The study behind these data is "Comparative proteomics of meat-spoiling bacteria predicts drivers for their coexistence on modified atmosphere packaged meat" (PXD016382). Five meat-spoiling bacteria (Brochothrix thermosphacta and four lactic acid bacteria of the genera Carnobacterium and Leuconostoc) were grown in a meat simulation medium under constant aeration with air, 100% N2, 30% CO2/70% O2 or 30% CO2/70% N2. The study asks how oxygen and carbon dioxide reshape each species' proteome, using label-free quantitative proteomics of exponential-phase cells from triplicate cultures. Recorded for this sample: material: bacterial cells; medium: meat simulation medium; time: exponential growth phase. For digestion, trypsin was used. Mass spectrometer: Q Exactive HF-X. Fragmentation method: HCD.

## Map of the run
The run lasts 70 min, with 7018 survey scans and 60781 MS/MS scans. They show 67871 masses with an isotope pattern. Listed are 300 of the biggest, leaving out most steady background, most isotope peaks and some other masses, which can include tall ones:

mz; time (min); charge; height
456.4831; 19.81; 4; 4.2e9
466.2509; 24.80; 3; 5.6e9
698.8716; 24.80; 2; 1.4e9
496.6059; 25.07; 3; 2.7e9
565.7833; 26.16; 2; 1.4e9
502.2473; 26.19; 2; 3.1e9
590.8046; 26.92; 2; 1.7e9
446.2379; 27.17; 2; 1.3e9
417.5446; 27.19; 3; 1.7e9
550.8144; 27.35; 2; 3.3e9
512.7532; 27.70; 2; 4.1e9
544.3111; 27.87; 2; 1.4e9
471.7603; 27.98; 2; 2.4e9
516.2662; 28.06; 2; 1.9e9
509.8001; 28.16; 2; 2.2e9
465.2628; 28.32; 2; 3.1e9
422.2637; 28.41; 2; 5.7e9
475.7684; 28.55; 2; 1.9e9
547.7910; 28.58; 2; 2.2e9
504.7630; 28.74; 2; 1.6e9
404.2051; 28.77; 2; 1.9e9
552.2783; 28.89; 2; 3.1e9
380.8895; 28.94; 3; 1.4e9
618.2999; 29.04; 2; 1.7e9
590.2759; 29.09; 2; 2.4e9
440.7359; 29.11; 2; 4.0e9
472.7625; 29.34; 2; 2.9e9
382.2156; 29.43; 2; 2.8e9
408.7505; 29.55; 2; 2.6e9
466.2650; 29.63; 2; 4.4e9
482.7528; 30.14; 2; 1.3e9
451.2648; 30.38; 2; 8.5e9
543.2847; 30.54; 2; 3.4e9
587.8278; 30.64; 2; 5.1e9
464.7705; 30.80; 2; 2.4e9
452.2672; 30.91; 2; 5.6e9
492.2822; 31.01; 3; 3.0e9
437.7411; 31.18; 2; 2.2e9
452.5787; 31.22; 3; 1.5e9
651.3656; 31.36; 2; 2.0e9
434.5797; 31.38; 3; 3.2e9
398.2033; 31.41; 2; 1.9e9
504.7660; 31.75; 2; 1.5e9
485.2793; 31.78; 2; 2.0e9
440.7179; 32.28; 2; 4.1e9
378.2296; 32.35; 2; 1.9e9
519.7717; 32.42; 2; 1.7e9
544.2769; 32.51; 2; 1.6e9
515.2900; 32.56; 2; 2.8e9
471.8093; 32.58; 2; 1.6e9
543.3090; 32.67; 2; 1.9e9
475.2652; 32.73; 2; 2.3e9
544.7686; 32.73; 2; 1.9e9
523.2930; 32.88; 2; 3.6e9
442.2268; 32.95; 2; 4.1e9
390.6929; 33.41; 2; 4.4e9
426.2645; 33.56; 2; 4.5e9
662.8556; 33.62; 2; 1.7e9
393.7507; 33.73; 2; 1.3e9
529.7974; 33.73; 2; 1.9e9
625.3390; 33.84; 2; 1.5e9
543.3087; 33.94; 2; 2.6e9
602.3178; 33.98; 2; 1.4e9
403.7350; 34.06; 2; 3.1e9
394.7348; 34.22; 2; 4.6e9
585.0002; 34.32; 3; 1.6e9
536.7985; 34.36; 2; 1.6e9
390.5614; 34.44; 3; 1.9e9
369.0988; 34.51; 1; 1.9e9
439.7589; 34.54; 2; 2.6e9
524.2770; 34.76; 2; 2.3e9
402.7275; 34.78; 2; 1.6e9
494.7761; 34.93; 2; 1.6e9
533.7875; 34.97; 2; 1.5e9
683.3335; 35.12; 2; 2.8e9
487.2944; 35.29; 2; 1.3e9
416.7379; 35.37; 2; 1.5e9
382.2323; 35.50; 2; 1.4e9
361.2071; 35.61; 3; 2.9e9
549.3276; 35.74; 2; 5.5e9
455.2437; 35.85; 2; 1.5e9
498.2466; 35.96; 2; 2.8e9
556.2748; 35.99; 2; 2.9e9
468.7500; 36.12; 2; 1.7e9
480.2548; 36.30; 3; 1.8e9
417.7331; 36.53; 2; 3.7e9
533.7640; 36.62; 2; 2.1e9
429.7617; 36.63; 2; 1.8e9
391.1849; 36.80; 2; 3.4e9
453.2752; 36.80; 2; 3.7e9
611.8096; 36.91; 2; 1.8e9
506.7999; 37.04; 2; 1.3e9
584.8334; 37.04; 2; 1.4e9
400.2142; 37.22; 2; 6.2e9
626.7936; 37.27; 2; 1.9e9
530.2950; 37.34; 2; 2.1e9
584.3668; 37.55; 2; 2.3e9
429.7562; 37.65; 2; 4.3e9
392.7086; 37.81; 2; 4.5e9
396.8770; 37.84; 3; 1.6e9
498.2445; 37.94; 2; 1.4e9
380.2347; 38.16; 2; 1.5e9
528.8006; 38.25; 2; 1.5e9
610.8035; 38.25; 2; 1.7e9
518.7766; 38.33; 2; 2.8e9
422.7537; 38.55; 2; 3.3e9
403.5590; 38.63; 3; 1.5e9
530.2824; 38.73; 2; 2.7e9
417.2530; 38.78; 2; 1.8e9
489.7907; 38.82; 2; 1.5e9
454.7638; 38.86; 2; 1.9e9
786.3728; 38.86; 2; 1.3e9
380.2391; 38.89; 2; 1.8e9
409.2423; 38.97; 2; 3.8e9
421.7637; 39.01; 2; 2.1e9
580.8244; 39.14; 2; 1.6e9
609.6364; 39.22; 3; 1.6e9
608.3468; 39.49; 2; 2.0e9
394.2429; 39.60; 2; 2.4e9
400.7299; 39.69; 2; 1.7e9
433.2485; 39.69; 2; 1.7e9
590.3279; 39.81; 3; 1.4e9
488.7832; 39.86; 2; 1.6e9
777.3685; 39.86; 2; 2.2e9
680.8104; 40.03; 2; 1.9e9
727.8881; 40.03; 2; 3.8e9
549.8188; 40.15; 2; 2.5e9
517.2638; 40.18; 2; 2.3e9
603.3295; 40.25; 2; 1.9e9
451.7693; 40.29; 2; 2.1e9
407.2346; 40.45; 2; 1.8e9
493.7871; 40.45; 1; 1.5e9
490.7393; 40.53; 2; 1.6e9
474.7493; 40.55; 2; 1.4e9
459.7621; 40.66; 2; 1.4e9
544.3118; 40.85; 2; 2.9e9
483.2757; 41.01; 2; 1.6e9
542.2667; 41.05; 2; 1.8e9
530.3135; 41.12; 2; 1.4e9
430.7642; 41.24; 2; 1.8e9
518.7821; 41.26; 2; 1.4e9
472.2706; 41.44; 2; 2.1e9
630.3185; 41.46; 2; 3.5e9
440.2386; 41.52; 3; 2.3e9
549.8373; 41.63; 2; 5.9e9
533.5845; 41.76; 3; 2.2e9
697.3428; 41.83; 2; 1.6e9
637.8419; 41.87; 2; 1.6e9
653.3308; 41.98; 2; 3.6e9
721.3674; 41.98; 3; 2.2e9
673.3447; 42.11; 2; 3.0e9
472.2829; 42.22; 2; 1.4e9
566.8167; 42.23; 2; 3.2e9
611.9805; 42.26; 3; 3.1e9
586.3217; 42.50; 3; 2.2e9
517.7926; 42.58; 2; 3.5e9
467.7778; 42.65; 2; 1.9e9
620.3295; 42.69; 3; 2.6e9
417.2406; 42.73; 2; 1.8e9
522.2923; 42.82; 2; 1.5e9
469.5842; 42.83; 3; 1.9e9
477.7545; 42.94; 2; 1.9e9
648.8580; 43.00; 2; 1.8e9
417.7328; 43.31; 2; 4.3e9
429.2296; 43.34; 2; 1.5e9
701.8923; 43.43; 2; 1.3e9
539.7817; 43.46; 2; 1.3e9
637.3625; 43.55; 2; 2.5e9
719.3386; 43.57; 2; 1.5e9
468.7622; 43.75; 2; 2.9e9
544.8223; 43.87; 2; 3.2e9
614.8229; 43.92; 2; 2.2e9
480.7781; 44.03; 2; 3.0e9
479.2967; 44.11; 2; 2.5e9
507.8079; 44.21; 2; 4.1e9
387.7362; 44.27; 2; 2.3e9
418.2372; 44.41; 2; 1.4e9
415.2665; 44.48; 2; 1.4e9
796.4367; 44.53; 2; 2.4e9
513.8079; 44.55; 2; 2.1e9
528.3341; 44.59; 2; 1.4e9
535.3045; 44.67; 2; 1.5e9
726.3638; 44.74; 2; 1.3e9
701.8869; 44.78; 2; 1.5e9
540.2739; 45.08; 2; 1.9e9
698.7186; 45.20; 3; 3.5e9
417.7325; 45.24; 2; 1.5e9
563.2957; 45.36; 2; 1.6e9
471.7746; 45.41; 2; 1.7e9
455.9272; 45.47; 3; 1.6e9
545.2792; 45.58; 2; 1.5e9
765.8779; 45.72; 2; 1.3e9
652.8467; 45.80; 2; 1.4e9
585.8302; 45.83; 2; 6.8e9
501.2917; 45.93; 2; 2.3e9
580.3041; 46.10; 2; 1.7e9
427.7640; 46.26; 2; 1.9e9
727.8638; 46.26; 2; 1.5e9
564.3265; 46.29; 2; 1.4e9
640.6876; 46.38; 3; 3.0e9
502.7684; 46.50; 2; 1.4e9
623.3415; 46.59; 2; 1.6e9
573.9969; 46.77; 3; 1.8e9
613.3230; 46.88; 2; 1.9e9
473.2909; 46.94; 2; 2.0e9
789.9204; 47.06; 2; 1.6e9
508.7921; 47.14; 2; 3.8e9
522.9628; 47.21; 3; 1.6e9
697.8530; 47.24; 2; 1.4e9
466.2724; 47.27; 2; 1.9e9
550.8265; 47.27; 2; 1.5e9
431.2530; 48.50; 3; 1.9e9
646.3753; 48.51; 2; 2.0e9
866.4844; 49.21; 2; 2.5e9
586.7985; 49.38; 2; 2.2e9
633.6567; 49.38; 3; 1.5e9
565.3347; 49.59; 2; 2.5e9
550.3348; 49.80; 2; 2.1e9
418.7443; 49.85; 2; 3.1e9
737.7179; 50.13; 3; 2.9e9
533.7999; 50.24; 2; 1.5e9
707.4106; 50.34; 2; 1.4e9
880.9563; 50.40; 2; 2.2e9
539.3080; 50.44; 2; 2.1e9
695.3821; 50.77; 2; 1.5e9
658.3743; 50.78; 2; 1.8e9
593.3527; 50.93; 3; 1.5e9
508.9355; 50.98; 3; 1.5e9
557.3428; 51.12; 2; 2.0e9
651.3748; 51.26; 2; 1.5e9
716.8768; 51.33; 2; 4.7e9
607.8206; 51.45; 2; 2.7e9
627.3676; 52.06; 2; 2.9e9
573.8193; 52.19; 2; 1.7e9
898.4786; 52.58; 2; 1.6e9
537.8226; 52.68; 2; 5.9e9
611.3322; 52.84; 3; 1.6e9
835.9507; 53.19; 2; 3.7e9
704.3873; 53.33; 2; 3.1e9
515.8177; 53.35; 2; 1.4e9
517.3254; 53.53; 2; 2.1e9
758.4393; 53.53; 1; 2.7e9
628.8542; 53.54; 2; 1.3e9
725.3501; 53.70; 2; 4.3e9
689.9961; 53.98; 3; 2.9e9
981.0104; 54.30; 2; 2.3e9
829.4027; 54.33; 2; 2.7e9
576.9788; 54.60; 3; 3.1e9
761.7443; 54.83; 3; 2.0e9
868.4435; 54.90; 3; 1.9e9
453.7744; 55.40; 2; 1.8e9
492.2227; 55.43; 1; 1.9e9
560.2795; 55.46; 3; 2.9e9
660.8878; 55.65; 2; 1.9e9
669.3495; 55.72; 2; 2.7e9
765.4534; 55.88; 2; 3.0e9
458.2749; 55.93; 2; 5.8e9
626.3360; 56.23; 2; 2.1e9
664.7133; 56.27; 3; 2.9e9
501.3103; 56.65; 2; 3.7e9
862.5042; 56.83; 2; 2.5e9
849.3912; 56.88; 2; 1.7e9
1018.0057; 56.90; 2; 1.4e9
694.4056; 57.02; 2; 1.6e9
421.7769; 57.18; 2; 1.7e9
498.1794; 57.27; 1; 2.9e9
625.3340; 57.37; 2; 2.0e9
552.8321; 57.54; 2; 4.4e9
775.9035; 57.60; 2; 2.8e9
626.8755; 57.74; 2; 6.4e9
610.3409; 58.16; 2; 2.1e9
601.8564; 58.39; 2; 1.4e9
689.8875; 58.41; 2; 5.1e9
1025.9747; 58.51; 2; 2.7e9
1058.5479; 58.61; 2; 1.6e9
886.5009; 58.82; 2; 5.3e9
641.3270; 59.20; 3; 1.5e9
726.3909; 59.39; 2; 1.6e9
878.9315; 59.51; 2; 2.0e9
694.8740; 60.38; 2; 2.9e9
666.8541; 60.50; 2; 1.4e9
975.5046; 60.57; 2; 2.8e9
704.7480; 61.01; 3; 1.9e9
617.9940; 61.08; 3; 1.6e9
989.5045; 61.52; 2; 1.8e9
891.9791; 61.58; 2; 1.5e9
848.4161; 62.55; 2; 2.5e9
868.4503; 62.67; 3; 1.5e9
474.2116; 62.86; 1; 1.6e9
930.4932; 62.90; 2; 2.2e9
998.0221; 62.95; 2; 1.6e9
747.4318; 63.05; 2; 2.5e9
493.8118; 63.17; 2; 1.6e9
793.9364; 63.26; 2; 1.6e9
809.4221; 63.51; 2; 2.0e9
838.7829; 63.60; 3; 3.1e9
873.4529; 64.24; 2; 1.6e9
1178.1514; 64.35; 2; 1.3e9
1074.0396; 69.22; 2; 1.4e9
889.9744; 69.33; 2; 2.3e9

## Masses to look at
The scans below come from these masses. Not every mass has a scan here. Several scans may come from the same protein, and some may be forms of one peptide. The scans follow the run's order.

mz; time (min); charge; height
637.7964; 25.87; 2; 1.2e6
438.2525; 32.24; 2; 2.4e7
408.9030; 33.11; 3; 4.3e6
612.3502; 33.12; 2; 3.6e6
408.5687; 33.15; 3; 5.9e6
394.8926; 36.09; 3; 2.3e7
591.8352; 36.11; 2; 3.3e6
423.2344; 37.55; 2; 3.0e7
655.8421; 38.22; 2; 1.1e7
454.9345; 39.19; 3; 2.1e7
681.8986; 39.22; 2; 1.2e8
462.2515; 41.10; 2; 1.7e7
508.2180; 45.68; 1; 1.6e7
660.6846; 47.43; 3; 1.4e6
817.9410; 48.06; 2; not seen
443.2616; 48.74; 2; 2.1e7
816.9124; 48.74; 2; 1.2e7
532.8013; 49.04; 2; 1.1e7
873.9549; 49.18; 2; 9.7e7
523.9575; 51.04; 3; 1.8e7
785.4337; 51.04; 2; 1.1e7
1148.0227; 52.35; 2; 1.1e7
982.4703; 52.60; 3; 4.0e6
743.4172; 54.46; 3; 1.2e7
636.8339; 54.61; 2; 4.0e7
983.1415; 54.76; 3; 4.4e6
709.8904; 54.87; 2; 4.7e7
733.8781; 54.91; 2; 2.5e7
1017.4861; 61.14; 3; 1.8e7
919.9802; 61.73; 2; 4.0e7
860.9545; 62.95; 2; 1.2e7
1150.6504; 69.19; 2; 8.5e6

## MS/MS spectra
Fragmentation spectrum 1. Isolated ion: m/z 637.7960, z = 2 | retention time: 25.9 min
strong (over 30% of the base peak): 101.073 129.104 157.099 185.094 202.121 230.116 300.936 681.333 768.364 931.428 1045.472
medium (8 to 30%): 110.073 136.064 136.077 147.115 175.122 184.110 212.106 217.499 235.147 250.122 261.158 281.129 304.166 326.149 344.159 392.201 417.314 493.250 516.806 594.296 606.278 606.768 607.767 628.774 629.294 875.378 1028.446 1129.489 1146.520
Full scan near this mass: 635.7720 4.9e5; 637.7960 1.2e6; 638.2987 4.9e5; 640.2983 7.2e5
Fragment matches: a1 = 101.07 | y1-H2O = 129.10 | imm Y = 136.08 | y1 = 147.12 | a2 = 202.12 | b2-H2O = 212.11 | b2 = 230.12 | y2 = 261.16 | b3-H2O = 326.15 | b3 = 344.16 | y3 = 392.20 | y4 = 493.25 | y5 = 594.30 | y6 = 681.33 | y7 = 768.36 | y8 = 931.43 | y9-NH3 = 1028.45 | y9 = 1045.47 | y10-NH3 = 1129.49 | y10 = 1146.52
Call: (+57.02)-ATNYSSTTMNK
Conf.: 0.85
Next best: none of these 0.15

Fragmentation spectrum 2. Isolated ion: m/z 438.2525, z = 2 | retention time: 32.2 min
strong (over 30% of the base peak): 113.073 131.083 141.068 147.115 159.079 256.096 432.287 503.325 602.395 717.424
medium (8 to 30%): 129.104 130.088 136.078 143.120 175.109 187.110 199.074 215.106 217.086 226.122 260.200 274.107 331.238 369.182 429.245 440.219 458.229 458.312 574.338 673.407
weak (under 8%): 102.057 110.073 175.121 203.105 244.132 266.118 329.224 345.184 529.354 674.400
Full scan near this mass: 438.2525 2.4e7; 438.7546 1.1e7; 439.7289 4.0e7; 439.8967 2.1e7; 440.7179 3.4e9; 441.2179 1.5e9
Fragment matches: y1-H2O = 129.10 | y1-NH3 = 130.09 | a2 = 131.08 | b2-H2O = 141.07 | y1 = 147.12 | b2 = 159.08 | internal-DV-CO = 187.11 | internal-TD-H2O = 199.07 | internal-DV = 215.11 | internal-TD = 217.09 | internal-ATA-H2O = 226.12 | internal-ATA = 244.13 | b3-H2O = 256.10 | y2 = 260.20 | b3 = 274.11 | y3 = 331.24 | precursor-H2O(2+) = 429.25 | y4 = 432.29 | y5 = 503.33 | y6 = 602.40 | y7 = 717.42
Call: GTDVATAIK
Conf.: 0.99

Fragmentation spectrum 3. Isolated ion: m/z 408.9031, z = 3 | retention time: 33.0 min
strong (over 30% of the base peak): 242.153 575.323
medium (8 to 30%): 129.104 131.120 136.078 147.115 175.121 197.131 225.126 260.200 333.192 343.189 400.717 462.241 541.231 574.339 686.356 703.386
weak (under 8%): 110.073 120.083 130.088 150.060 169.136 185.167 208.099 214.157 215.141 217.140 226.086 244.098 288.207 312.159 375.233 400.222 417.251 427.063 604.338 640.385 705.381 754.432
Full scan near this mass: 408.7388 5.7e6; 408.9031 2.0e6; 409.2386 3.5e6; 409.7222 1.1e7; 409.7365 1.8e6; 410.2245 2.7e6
Fragment matches: imm H = 110.07 | y1-NH3 = 130.09 | y1 = 147.12 | y6 = 640.39 | y7 = 754.43
Call: LNEINGTVHVK as its M+1 isotope
Conf.: 0.55
Next best: none of these 0.45

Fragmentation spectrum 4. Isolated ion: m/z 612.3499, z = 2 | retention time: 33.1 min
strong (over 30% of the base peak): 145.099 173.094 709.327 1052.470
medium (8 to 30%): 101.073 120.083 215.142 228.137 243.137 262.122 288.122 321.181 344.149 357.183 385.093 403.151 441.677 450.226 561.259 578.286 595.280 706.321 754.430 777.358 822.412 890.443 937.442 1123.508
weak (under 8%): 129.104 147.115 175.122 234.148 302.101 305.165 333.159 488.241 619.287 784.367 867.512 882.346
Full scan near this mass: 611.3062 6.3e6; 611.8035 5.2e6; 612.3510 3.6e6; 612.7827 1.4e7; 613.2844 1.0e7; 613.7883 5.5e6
Fragment matches: y1-H2O = 129.10 | y1 = 147.12 | b2 = 228.14 | b3 = 357.18 | y7 = 754.43 | y8 = 867.51
Call: LNEINGTVHVK
Conf.: 0.90
Looks chimeric with: TADDLMQESSK (2+, m/z 612.78): b2 = 173.09 | y2 = 234.15 | b3 = 288.12 | y3 = 321.18 | b4 = 403.15 | y4 = 450.23 | y5 = 578.29 | y6 = 709.33 | y7 = 822.41 | y8 = 937.44 | y9 = 1052.47 | y10 = 1123.51

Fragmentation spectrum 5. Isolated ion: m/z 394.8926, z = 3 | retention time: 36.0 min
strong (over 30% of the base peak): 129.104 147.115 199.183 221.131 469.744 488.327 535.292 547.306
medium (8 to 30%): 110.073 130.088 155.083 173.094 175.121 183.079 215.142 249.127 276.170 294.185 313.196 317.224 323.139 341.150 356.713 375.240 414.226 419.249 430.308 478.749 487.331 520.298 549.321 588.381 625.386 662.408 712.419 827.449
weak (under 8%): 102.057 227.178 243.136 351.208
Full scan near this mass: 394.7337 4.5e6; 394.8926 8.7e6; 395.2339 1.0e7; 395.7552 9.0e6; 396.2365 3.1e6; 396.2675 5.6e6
Fragment matches: imm E = 102.06 | imm H = 110.07 | y1 = 175.12 | a2 = 199.18 | b2 = 227.18 | y2 = 276.17 | y5(2+) = 313.20 | y6(2+) = 356.71 | y3 = 375.24 | y7(2+) = 414.23 | y8-H2O(2+) = 469.74 | y8(2+) = 478.75 | y4 = 488.33 | y9(2+) = 535.29 | y5 = 625.39 | y6 = 712.42 | y7 = 827.45
Call: ILEDSHLVTR
Conf.: 0.99

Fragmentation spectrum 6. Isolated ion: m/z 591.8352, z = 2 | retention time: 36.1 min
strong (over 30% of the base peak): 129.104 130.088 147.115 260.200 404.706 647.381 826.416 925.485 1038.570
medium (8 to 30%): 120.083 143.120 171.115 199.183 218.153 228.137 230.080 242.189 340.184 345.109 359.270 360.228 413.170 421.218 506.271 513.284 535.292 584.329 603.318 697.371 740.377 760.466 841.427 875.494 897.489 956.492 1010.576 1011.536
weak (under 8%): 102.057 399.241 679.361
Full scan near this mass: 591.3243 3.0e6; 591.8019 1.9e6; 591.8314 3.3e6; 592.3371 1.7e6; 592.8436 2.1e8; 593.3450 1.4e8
Fragment matches: a2 = 199.18 | b7(2+) = 404.71 | y9(2+) = 535.29 | y8 = 956.49
Call: ILEDSHLVTR
Conf.: 0.75
Next best: none of these 0.25

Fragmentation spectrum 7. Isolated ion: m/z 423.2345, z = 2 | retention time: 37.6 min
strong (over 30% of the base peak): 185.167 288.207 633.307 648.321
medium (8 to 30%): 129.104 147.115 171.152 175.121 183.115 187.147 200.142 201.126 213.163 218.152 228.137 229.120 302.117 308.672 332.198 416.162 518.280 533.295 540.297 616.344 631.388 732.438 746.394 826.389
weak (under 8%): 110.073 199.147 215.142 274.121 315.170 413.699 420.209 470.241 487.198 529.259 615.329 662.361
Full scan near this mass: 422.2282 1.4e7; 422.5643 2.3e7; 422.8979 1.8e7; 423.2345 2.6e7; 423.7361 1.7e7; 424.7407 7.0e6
Fragment matches: y1-H2O = 129.10 | y1 = 147.12 | a2 = 185.17 | y2-H2O = 200.14 | y2-NH3 = 201.13 | b2 = 213.16 | y2 = 218.15 | internal-ID = 229.12 | internal-DW-CO = 274.12 | internal-DW = 302.12 | y3-NH3 = 315.17 | y3 = 332.20 | internal-DWN = 416.16 | internal-DWNA = 487.20 | y4 = 518.28 | y5 = 633.31 | y6 = 746.39
Call: VIDWNAK
Conf.: 0.99

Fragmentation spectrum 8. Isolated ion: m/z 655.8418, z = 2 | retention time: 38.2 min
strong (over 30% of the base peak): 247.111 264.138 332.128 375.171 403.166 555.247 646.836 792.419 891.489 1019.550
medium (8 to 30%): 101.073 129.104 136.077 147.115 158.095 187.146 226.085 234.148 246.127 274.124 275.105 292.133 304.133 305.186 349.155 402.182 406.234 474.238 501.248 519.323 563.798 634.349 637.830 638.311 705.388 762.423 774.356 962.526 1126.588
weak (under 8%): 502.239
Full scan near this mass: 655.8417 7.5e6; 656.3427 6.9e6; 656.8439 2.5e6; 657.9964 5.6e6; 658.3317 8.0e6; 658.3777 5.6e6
Fragment matches: a1 = 101.07 | y1-H2O = 129.10 | imm Y = 136.08 | y1 = 147.12 | y2 = 234.15 | a2 = 264.14 | b2-H2O = 274.12 | b2-NH3 = 275.11 | b2 = 292.13 | y3 = 305.19 | b3-NH3 = 332.13 | b3 = 349.16 | b4-H2O = 402.18 | b4-NH3 = 403.17 | y4 = 406.23 | b5-H2O = 501.25 | b5-NH3 = 502.24 | y5 = 519.32 | y6 = 634.35 | precursor-H2O(2+) = 646.84 | y7 = 705.39 | b8-H2O = 774.36 | y8 = 792.42 | y9 = 891.49 | y10 = 962.53 | y11 = 1019.55
Call: QYGAVSADLTASK
Conf.: 0.99

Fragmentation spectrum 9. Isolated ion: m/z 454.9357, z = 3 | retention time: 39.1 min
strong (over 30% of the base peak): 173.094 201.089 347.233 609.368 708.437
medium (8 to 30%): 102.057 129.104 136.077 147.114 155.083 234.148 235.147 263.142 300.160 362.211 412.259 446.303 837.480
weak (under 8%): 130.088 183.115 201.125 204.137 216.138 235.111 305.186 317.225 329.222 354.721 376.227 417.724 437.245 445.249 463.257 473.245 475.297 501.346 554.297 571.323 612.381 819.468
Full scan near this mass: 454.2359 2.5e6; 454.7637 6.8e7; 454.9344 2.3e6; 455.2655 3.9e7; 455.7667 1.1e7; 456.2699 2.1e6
Fragment matches: y1-H2O = 129.10 | y1-NH3 = 130.09 | imm Y = 136.08 | y1 = 147.11 | y2 = 204.14 | y8-NH3(2+) = 445.25 | y5 = 501.35 | b5-NH3 = 554.30 | b5 = 571.32 | y6-NH3 = 612.38
Call: KIQSNYQALIGK
Conf.: 0.90

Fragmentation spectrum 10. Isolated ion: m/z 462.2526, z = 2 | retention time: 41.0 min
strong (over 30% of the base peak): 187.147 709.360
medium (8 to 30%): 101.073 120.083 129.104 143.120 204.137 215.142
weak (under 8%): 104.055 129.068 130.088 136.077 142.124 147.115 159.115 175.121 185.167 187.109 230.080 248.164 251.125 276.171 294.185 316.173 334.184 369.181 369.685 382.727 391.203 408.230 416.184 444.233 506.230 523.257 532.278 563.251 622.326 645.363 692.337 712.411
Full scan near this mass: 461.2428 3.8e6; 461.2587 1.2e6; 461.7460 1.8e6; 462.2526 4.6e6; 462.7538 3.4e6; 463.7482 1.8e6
Fragment matches: imm F = 120.08 | y1-H2O = 129.10 | y1-NH3 = 130.09 | y1 = 147.12 | internal-SV-CO = 159.12 | internal-SV = 187.11 | a2 = 187.15 | b2 = 215.14 | internal-DN = 230.08 | y2 = 294.19 | y3-NH3 = 391.20 | y3 = 408.23 | internal-SVDN = 416.18 | y4-NH3 = 506.23 | y4 = 523.26 | y5 = 622.33 | y6-NH3 = 692.34 | y6 = 709.36
Call: TISVDNFK
Conf.: 0.99

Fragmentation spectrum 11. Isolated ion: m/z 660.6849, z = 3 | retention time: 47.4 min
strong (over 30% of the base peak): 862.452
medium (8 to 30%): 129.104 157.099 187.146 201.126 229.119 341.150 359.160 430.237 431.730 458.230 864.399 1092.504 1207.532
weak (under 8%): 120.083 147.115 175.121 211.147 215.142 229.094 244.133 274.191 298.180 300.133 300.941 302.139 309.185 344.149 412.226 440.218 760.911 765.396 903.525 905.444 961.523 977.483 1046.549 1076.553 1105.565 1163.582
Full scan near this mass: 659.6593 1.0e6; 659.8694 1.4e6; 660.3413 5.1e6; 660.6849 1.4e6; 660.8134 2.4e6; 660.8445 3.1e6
Fragment matches: y1-H2O = 129.10 | y1 = 147.12 | b2 = 229.09 | b3 = 300.13 | y8 = 903.53
Call: NNAVTEANYVAVEIKDTK as its M+1 isotope
Conf.: 0.40
Next best: none of these 0.60

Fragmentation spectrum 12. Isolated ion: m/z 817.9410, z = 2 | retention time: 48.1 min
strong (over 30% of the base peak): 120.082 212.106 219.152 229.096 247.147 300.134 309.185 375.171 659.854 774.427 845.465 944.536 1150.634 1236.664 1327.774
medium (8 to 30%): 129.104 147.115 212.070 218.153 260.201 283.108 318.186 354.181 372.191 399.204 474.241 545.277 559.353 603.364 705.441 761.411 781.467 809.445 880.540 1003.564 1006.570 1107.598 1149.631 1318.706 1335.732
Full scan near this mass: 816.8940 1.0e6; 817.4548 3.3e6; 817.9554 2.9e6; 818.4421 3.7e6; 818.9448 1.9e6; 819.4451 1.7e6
Fragment matches: y1-H2O = 129.10 | y1 = 147.12 | b2-NH3 = 212.07 | b2 = 229.10 | y2 = 260.20 | b3-NH3 = 283.11 | b3 = 300.13 | b4 = 399.20 | y5 = 559.35 | y12-NH3(2+) = 659.85 | y9 = 1006.57 | y11 = 1236.66 | y12-NH3 = 1318.71 | y12 = 1335.73
Call: NNAVTEANYVAVEIK
Conf.: 0.90

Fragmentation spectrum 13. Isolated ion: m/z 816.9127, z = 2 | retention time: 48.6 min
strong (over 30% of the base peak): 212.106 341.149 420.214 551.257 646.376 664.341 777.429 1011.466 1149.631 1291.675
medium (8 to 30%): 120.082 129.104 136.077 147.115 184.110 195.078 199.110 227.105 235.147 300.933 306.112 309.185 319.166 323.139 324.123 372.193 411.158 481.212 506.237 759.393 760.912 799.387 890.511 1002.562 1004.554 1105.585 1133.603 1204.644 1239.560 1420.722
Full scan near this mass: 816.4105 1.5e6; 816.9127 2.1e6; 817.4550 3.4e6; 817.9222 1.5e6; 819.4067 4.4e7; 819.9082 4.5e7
Fragment matches: y1-H2O = 129.10 | y1 = 147.12 | a2 = 184.11 | b2-NH3 = 195.08 | internal-PE-CO = 199.11 | b2 = 212.11 | internal-PE = 227.11 | y3 = 319.17 | b3-H2O = 323.14 | b3-NH3 = 324.12 | b3 = 341.15 | b4-NH3 = 411.16 | y4 = 420.21 | b5-H2O = 481.21 | y5 = 551.26 | y6 = 664.34 | y14(2+) = 759.39 | y7 = 777.43 | y8 = 890.51 | y9 = 1004.55 | y10 = 1133.60 | y11 = 1204.64 | y12 = 1291.68 | y13 = 1420.72
Call: NPESAENIIIMTGDK as its M+1 isotope
Conf.: 0.99

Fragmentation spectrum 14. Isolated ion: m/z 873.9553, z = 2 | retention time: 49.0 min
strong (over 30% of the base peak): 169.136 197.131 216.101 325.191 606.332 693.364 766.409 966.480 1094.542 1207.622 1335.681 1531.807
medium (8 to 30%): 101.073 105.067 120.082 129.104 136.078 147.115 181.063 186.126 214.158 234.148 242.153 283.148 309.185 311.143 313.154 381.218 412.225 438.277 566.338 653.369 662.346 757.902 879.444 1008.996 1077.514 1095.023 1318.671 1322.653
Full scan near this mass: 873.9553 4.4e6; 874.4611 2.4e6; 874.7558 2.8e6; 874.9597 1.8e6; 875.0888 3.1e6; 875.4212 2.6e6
Fragment matches: imm Q = 101.07 | imm F = 120.08 | y1-H2O = 129.10 | y1 = 147.12 | internal-PV-CO = 169.14 | internal-PV = 197.13 | internal-QI-CO = 214.16 | b2 = 216.10 | y2 = 234.15 | internal-QI = 242.15 | b3 = 313.15 | internal-QPV = 325.19 | y3 = 381.22 | b4 = 412.23 | internal-PVQI = 438.28 | internal-PVQIQ = 566.34 | y5 = 606.33 | b6 = 653.37 | y6 = 693.36 | y13-NH3(2+) = 757.90 | y13(2+) = 766.41 | y7 = 879.44 | y8 = 966.48 | y9-NH3 = 1077.51 | y9 = 1094.54 | y10 = 1207.62 | y11 = 1335.68 | y13 = 1531.81
Call: SQPVQIQSWSPQFSK
Conf.: 0.99

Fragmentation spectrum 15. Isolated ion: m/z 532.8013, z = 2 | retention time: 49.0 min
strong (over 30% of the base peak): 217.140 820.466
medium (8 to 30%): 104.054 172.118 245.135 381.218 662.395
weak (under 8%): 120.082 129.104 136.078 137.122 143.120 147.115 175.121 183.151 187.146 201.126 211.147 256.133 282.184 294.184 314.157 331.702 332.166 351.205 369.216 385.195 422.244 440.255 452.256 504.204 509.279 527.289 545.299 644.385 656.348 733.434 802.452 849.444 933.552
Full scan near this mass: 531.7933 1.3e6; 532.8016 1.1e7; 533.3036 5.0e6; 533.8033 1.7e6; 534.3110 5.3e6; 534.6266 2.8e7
Fragment matches: imm M = 104.05 | imm F = 120.08 | y1-H2O = 129.10 | y1 = 147.12 | internal-PI-CO = 183.15 | internal-IS = 201.13 | internal-PI = 211.15 | a2 = 217.14 | b2 = 245.14 | internal-SAP = 256.13 | internal-API = 282.18 | y2 = 294.18 | b3-H2O = 314.16 | y6(2+) = 331.70 | b3 = 332.17 | internal-ISAP = 369.22 | y3 = 381.22 | b4-H2O = 385.20 | y4 = 452.26 | y6-H2O = 644.39 | y6 = 662.40 | y7 = 733.43 | y8-H2O = 802.45 | y8 = 820.47 | y9 = 933.55
Call: MISAPIASFK
Conf.: 0.99

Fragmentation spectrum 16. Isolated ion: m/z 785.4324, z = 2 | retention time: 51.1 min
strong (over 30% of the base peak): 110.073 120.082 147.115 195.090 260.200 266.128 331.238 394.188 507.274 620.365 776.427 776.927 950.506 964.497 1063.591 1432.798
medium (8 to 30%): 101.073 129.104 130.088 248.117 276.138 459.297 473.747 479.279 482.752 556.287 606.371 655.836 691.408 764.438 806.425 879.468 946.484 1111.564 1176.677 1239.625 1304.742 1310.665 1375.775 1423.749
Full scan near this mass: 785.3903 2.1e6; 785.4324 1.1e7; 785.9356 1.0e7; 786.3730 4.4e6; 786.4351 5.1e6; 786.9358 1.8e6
Fragment matches: imm Q = 101.07 | imm H = 110.07 | imm F = 120.08 | y1-H2O = 129.10 | y1-NH3 = 130.09 | y1 = 147.12 | b2 = 195.09 | b3-H2O = 248.12 | y2 = 260.20 | b3 = 266.13 | internal-FQ = 276.14 | y3 = 331.24 | b4 = 394.19 | y4 = 459.30 | b10-H2O(2+) = 473.75 | a5 = 479.28 | b10(2+) = 482.75 | b5 = 507.27 | b11(2+) = 556.29 | y5 = 606.37 | b6 = 620.37 | b13(2+) = 655.84 | y7 = 764.44 | precursor-H2O(2+) = 776.43 | precursor-NH3(2+) = 776.93 | b8 = 806.43 | y8 = 879.47 | b10-H2O = 946.48 | y9 = 950.51 | b10 = 964.50 | y10 = 1063.59 | b11 = 1111.56 | y11 = 1176.68 | b12 = 1239.63 | y12 = 1304.74 | b13 = 1310.67 | y13 = 1375.78 | b14 = 1423.75 | y14 = 1432.80
Call: HGAQLLADSAFQALK
Conf.: 0.99

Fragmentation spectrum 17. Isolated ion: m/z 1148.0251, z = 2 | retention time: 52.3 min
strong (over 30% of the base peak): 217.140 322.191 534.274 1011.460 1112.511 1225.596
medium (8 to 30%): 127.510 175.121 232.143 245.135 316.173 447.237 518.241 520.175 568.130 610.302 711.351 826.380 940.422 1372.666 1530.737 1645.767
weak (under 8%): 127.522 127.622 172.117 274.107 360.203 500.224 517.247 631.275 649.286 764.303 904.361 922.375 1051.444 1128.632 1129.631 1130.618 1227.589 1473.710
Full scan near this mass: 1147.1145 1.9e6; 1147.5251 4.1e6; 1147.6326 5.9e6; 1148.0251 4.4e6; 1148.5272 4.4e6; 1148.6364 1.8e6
Fragment matches: y1 = 175.12 | a2 = 217.14 | y2 = 232.14 | b2 = 245.14 | internal-ASD = 274.11 | b3 = 316.17 | y3 = 360.20 | y4 = 447.24 | b5-H2O = 500.22 | y5 = 610.30 | y6 = 711.35 | b7 = 764.30 | y7 = 826.38 | b9-H2O = 904.36 | b9 = 922.38 | y8 = 940.42 | y9 = 1011.46 | b10-H2O = 1051.44 | y10 = 1112.51 | y11 = 1225.60 | y12 = 1372.67 | y13 = 1473.71 | y14 = 1530.74 | y15 = 1645.77
Call: MIASDMDGTFLTANDTYSQGR as its M+1 isotope
Conf.: 0.99

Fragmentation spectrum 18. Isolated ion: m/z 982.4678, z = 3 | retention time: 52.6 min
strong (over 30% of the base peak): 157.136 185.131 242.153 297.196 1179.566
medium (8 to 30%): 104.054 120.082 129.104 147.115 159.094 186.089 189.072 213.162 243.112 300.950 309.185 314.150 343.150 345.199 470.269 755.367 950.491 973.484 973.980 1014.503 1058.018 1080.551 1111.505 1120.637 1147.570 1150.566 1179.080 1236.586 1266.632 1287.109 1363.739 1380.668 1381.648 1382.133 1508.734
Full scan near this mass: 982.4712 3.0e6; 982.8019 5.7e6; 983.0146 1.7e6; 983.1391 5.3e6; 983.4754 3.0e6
Fragment matches: imm M = 104.05 | imm F = 120.08 | y1-H2O = 129.10 | y1 = 147.12 | a2 = 157.14 | imm W = 159.09 | b2 = 185.13 | internal-GQ = 186.09 | internal-GM = 189.07 | b3 = 242.15 | internal-QN = 243.11 | y5(2+) = 309.19 | y17(2+) = 1014.50 | y18(2+) = 1058.02 | y9 = 1080.55 | y20(2+) = 1150.57 | y21(2+) = 1179.08 | y22(2+) = 1236.59 | y10 = 1266.63 | y23(2+) = 1287.11 | y11 = 1380.67 | y12 = 1508.73
Call: IAGMTDGGQSGAMFIQNWSTM(+15.99)QNDLKK
Conf.: 0.99

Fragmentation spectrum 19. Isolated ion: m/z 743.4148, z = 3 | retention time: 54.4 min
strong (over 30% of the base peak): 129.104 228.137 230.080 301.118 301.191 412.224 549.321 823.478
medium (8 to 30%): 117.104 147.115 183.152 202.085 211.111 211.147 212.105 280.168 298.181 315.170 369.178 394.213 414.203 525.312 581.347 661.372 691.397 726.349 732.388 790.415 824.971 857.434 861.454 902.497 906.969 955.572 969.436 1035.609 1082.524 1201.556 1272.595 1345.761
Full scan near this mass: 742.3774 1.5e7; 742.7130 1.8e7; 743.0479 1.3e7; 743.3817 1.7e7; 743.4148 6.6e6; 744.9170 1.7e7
Fragment matches: y6 = 661.37 | y7 = 790.42 | y8 = 861.45
Call: QSEKLEIPGITGLAESSQLAR as its M+1 isotope
Conf.: 0.60
Next best: AIKTTRMGHNQLDNAIAFVK 0.05; none of these 0.35

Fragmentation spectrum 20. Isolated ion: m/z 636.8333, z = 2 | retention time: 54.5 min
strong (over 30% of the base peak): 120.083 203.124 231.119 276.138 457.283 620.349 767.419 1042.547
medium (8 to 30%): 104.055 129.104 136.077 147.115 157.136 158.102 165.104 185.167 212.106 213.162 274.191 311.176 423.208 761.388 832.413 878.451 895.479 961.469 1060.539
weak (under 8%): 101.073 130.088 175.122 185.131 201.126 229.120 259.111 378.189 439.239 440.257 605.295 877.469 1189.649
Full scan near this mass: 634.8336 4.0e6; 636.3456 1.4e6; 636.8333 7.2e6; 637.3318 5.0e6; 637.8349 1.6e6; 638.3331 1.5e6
Fragment matches: imm Q = 101.07 | imm M = 104.06 | imm F = 120.08 | y1-H2O = 129.10 | y1-NH3 = 130.09 | imm Y = 136.08 | y1 = 147.12 | a2 = 203.12 | internal-PN = 212.11 | b2 = 231.12 | internal-FQ = 276.14 | internal-PNV = 311.18 | b3 = 378.19 | internal-FQF = 423.21 | y4-NH3 = 440.26 | y4 = 457.28 | y5 = 620.35 | y6 = 767.42 | y7-NH3 = 878.45 | y7 = 895.48 | y8 = 1042.55
Call: MVFQFYPNVK
Conf.: 0.99

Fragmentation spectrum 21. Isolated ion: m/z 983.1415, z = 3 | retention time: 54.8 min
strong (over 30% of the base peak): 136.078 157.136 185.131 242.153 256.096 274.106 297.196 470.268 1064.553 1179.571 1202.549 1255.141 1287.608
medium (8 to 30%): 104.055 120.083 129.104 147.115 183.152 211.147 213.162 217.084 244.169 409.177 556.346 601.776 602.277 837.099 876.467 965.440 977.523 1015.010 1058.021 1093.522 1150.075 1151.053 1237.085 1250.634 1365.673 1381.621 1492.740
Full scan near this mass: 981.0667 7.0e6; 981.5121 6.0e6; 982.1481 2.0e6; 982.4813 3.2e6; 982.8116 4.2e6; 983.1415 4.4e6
Fragment matches: imm M = 104.06 | imm F = 120.08 | y1-H2O = 129.10 | y1 = 147.12 | a2 = 157.14 | b2 = 185.13 | b3 = 242.15 | internal-TDG-H2O = 256.10 | internal-TDG = 274.11 | y7 = 876.47 | y8 = 977.52 | y18(2+) = 1058.02 | y9 = 1064.55 | y20(2+) = 1151.05 | y21(2+) = 1179.57 | y22(2+) = 1237.09 | y10 = 1250.63 | y23(2+) = 1287.61 | y25(2+) = 1381.62 | y12 = 1492.74
Call: IAGMTDGGQ(+0.98)SGAM(+15.99)FIQNWSTMQNDLKK as its M+1 isotope
Conf.: 0.55
Next best: IAGMTDGGQSGAM(+15.99)FIQN(+0.98)WSTMQNDLKK as its M+1 isotope 0.30; none of these 0.15

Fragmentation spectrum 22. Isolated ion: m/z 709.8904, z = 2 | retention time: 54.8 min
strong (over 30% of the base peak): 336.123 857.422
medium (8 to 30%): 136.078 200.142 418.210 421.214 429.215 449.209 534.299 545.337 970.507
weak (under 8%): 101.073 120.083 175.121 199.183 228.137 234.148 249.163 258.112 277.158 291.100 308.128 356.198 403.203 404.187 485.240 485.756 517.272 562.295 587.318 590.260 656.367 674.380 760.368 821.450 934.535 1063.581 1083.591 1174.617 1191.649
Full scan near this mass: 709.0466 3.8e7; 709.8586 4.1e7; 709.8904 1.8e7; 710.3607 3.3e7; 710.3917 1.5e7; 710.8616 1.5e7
Fragment matches: imm Q = 101.07 | imm F = 120.08 | a2 = 200.14 | b2 = 228.14 | y2 = 234.15 | b3 = 356.20 | b4 = 485.24 | y5 = 545.34 | y10-H2O(2+) = 587.32 | y6-H2O = 656.37 | y6 = 674.38 | y7 = 821.45 | b7-NH3 = 857.42 | y8 = 934.54 | y9 = 1063.58 | y10-NH3 = 1174.62 | y10 = 1191.65
Call: NLQELFEPTISK
Conf.: 0.99

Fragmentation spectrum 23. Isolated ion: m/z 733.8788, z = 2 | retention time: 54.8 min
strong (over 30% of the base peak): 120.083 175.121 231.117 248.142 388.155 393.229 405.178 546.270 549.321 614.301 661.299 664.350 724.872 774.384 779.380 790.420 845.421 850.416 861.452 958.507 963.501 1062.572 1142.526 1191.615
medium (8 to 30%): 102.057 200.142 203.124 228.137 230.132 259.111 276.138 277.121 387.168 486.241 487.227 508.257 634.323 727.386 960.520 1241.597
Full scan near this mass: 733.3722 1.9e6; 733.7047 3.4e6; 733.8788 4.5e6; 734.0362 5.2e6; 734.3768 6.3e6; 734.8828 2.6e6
Fragment matches: imm E = 102.06 | imm F = 120.08 | y1 = 175.12 | internal-QV-CO = 200.14 | internal-QV = 228.14 | a2 = 248.14 | b2-NH3 = 259.11 | b2 = 276.14 | internal-FE = 277.12 | b3-H2O = 387.17 | b3-NH3 = 388.16 | b3 = 405.18 | b4-H2O = 486.24 | b4-NH3 = 487.23 | y4 = 549.32 | y5 = 664.35 | precursor-H2O(2+) = 724.87 | y6 = 779.38 | y7 = 850.42 | y8 = 963.50 | y9 = 1062.57 | y10 = 1191.62
Call: QFEVLADDFQVR
Conf.: 0.99
Looks chimeric with: DHTFILENGDVLALDGENAR (3+, m/z 733.70): y5 = 546.27 | b5 = 614.30 | y6 = 661.30 | b6 = 727.39 | y7 = 774.38 | y8 = 845.42 | y9 = 958.51 | b10 = 1142.53 | b11 = 1241.60

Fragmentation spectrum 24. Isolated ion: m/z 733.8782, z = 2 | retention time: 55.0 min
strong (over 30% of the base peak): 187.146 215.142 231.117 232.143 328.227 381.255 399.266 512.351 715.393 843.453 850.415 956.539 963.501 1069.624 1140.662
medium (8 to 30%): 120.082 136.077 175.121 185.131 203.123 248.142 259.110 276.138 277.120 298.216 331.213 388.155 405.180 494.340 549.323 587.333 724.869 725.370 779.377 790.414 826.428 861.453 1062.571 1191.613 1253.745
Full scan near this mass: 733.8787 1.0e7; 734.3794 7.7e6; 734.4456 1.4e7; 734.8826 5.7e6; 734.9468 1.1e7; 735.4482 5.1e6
The same precursor as scan 23 and at about the same time. Recurring here: that scan's b3, y1, y4, y6, y7, y8, y9 and y10.
Fragment matches: imm F = 120.08 | y1 = 175.12 | a2 = 248.14 | b2-NH3 = 259.11 | b2 = 276.14 | b3-NH3 = 388.16 | b3 = 405.18 | y4 = 549.32 | precursor-H2O(2+) = 724.87 | precursor-NH3(2+) = 725.37 | y6 = 779.38 | y7 = 850.42 | y8 = 963.50 | y9 = 1062.57 | y10 = 1191.61
Call: QFEVLADDFQVR
Conf.: 0.99
Looks chimeric with: TLLALIQQQQVGR (2+, m/z 734.44): b2 = 215.14 | y2 = 232.14 | b3 = 328.23 | y3 = 331.21 | b4 = 399.27 | b5 = 512.35 | y5 = 587.33 | y6 = 715.39 | y7 = 843.45 | y8 = 956.54 | y9 = 1069.62 | y10 = 1140.66 | y11 = 1253.75

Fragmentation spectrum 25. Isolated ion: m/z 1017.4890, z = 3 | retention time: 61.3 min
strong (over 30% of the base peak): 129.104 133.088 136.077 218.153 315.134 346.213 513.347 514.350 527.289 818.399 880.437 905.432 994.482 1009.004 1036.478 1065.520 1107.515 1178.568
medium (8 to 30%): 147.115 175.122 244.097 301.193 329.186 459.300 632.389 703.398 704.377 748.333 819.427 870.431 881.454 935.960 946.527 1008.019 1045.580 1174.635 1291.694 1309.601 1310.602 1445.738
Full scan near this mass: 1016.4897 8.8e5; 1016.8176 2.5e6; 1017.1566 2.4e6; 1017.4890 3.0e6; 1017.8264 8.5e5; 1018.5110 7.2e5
Fragment matches: imm Y = 136.08 | y1 = 175.12 | y7 = 880.44 | y8 = 994.48 | y9 = 1065.52 | y11 = 1291.69
Call: GWHN(+0.98)QENQSEVADYVLLANGSDFWLR as its M+1 isotope
Conf.: 0.20
Next best: GWHNQEN(+0.98)QSEVADYVLLANGSDFWLR as its M+1 isotope 0.20; GWHNQ(+0.98)ENQSEVADYVLLANGSDFWLR as its M+1 isotope 0.05; GWHNQENQ(+0.98)SEVADYVLLANGSDFWLR as its M+1 isotope 0.05; none of these 0.50

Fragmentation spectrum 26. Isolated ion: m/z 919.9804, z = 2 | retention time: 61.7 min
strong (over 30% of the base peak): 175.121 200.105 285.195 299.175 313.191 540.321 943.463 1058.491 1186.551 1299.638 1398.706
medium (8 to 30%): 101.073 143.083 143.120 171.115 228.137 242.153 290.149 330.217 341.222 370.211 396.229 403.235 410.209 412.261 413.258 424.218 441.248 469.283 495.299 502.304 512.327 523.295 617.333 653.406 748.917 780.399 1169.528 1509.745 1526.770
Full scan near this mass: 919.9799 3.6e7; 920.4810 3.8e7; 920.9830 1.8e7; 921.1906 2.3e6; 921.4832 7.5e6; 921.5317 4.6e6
Fragment matches: imm Q = 101.07 | b2 = 143.08 | internal-GL-CO = 143.12 | internal-GL = 171.12 | y1 = 175.12 | b3 = 200.11 | internal-QV = 228.14 | internal-LQ = 242.15 | a4 = 285.20 | y2 = 290.15 | internal-GLQ = 299.18 | b4 = 313.19 | internal-LQV = 341.22 | internal-AGLQ = 370.21 | y3 = 403.24 | a5 = 413.26 | b5 = 441.25 | internal-QVLQ = 469.28 | y4 = 502.30 | a6 = 512.33 | b6-NH3 = 523.30 | b6 = 540.32 | y5 = 617.33 | b7 = 653.41 | y6 = 780.40 | y7 = 943.46 | y8 = 1058.49 | y9-NH3 = 1169.53 | y9 = 1186.55 | y10 = 1299.64 | y11 = 1398.71 | y12-NH3 = 1509.75 | y12 = 1526.77
Call: AAGLQVLQDYYDVLDR
Conf.: 0.99

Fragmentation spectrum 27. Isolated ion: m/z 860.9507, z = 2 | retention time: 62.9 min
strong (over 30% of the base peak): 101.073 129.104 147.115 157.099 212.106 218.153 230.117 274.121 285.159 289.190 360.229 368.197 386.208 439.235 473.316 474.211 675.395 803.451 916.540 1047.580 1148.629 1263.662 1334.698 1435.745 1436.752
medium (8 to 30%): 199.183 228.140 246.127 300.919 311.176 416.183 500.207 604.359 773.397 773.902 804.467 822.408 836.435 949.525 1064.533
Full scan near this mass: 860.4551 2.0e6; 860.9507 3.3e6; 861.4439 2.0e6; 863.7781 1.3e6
Fragment matches: imm Q = 101.07 | a2 = 129.10 | y1 = 147.12 | b2 = 157.10 | internal-QT-H2O = 212.11 | y2 = 218.15 | internal-QT = 230.12 | b3 = 285.16 | y3 = 289.19 | y4 = 360.23 | b4-H2O = 368.20 | b4 = 386.21 | internal-QTAD = 416.18 | b5-H2O = 439.24 | y5 = 473.32 | y6 = 604.36 | y7 = 675.40 | y15-H2O(2+) = 773.40 | y15-H2O(2+)+i = 773.90 | y8 = 803.45 | y9 = 916.54 | y10 = 1047.58 | y11 = 1148.63 | y12 = 1263.66 | y13 = 1334.70 | y14 = 1435.75 | y14+i = 1436.75
Call: GVQTADTMLQAMLAAAK as its M+1 isotope
Conf.: 0.99

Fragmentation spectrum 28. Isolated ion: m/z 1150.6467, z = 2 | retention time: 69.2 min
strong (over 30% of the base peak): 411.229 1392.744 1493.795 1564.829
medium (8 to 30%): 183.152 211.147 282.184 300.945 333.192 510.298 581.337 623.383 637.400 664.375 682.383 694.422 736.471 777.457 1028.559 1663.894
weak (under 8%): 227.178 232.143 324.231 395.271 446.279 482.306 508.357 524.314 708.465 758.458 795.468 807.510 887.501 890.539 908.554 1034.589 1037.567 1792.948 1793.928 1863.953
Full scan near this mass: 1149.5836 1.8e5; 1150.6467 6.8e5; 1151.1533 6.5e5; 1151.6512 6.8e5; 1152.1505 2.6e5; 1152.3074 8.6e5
Fragment matches: internal-LP-CO = 183.15 | internal-LP = 211.15 | b2 = 227.18 | y2 = 232.14 | internal-PLA = 282.18 | b3 = 324.23 | y3 = 333.19 | internal-LPLA = 395.27 | internal-PLAE = 411.23 | y4 = 446.28 | b5 = 508.36 | internal-PLAEV = 510.30 | internal-PLAEVA = 581.34 | b6 = 637.40 | b7 = 736.47 | y7 = 758.46 | b8 = 807.51 | y8 = 887.50 | b9-H2O = 890.54 | b9 = 908.55 | y19-H2O(2+) = 1028.56 | y9 = 1034.59 | y19(2+) = 1037.57 | y12 = 1392.74 | y13 = 1493.80 | y14 = 1564.83 | y15 = 1663.89 | y16 = 1792.95
Call: LLPLAEVATPNFFEAQLLTGR
Conf.: 0.99

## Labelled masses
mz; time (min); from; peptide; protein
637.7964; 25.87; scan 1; (+57.02)-ATNYSSTTMNK; ATP-binding cassette domain-containing protein (A0AB35FXN7)
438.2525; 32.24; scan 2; GTDVATAIK; thiD
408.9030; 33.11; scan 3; LNEINGTVHVK as its M+1 isotope (uncertain); pyrC, if the peptide is right
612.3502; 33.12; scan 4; LNEINGTVHVK; pyrC
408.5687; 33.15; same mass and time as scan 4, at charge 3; LNEINGTVHVK; pyrC
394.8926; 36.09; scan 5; ILEDSHLVTR; pyrC
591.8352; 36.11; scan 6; ILEDSHLVTR (uncertain); pyrC, if the peptide is right
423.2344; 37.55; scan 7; VIDWNAK; HAD-IIB family hydrolase (A0AB35G104)
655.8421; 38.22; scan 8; QYGAVSADLTASK; pyrC
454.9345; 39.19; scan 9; KIQSNYQALIGK; ATP-binding cassette domain-containing protein (A0AB35FXN7)
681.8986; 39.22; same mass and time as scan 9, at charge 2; KIQSNYQALIGK; ATP-binding cassette domain-containing protein (A0AB35FXN7)
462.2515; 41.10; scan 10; TISVDNFK; pyrC
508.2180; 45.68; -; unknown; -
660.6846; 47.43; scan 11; NNAVTEANYVAVEIKDTK as its M+1 isotope (only a guess); ATP-binding cassette domain-containing protein (A0AB35FXN7), if the peptide is right
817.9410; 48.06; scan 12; NNAVTEANYVAVEIK; ATP-binding cassette domain-containing protein (A0AB35FXN7)
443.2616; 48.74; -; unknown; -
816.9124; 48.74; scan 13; NPESAENIIIMTGDK as its M+1 isotope; HAD-IIB family hydrolase (A0AB35G104)
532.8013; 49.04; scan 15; MISAPIASFK; pyrC
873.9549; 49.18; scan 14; SQPVQIQSWSPQFSK; ATP-binding cassette domain-containing protein (A0AB35FXN7)
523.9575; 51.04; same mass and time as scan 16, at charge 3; HGAQLLADSAFQALK; thiD
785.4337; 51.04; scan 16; HGAQLLADSAFQALK; thiD
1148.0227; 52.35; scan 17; MIASDMDGTFLTANDTYSQGR as its M+1 isotope; HAD-IIB family hydrolase (A0AB35G104)
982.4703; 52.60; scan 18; IAGMTDGGQSGAMFIQNWSTM(+15.99)QNDLKK; ATP-binding cassette domain-containing protein (A0AB35FXN7)
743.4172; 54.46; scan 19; QSEKLEIPGITGLAESSQLAR as its M+1 isotope (uncertain); pyrC, if the peptide is right
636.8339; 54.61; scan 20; MVFQFYPNVK; HAD-IIB family hydrolase (A0AB35G104)
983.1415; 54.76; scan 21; IAGMTDGGQ(+0.98)SGAM(+15.99)FIQNWSTMQNDLKK as its M+1 isotope (uncertain); ATP-binding cassette domain-containing protein (A0AB35FXN7)
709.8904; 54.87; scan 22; NLQELFEPTISK; HAD-IIB family hydrolase (A0AB35G104)
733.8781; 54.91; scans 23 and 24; QFEVLADDFQVR; thiD
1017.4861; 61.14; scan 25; GWHN(+0.98)QENQSEVADYVLLANGSDFWLR as its M+1 isotope (only a guess); thiD, if the peptide is right
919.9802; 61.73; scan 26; AAGLQVLQDYYDVLDR; HAD-IIB family hydrolase (A0AB35G104)
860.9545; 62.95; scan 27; GVQTADTMLQAMLAAAK as its M+1 isotope; pyrC
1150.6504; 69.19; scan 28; LLPLAEVATPNFFEAQLLTGR; thiD

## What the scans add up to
- Scans 1, 9, 12, 14, 18 and 21: 5 peptides of ATP-binding cassette domain-containing protein (KII88_01770, A0AB35FXN7). These scans cover residues 331-341, 374-388, 411-422 and 446-487 of its 660 residues. Scan 11 may belong here too.
- Scans 2, 16, 23, 24 and 28: 4 peptides of Hydroxymethylpyrimidine/phosphomethylpyrimidine kinase (thiD, A0AB35G109). These scans cover residues 64-75, 113-127, 130-150 and 229-237 of its 268 residues. Scan 25 may belong here too.
- Scans 4, 5, 8, 10, 15 and 27: 6 peptides of Dihydroorotase (pyrC, A0ABS7V4Q1). These scans cover residues 9-18, 107-130, 151-167, 350-359 and 384-391 of its 422 residues. Scans 3, 6 and 19 may belong here too.
- Scans 7, 13, 17, 20, 22 and 26: 6 peptides of HAD-IIB family hydrolase (KII88_08985, A0AB35G104). These scans cover residues 5-25, 50-61, 95-116, 131-140 and 199-214 of its 272 residues.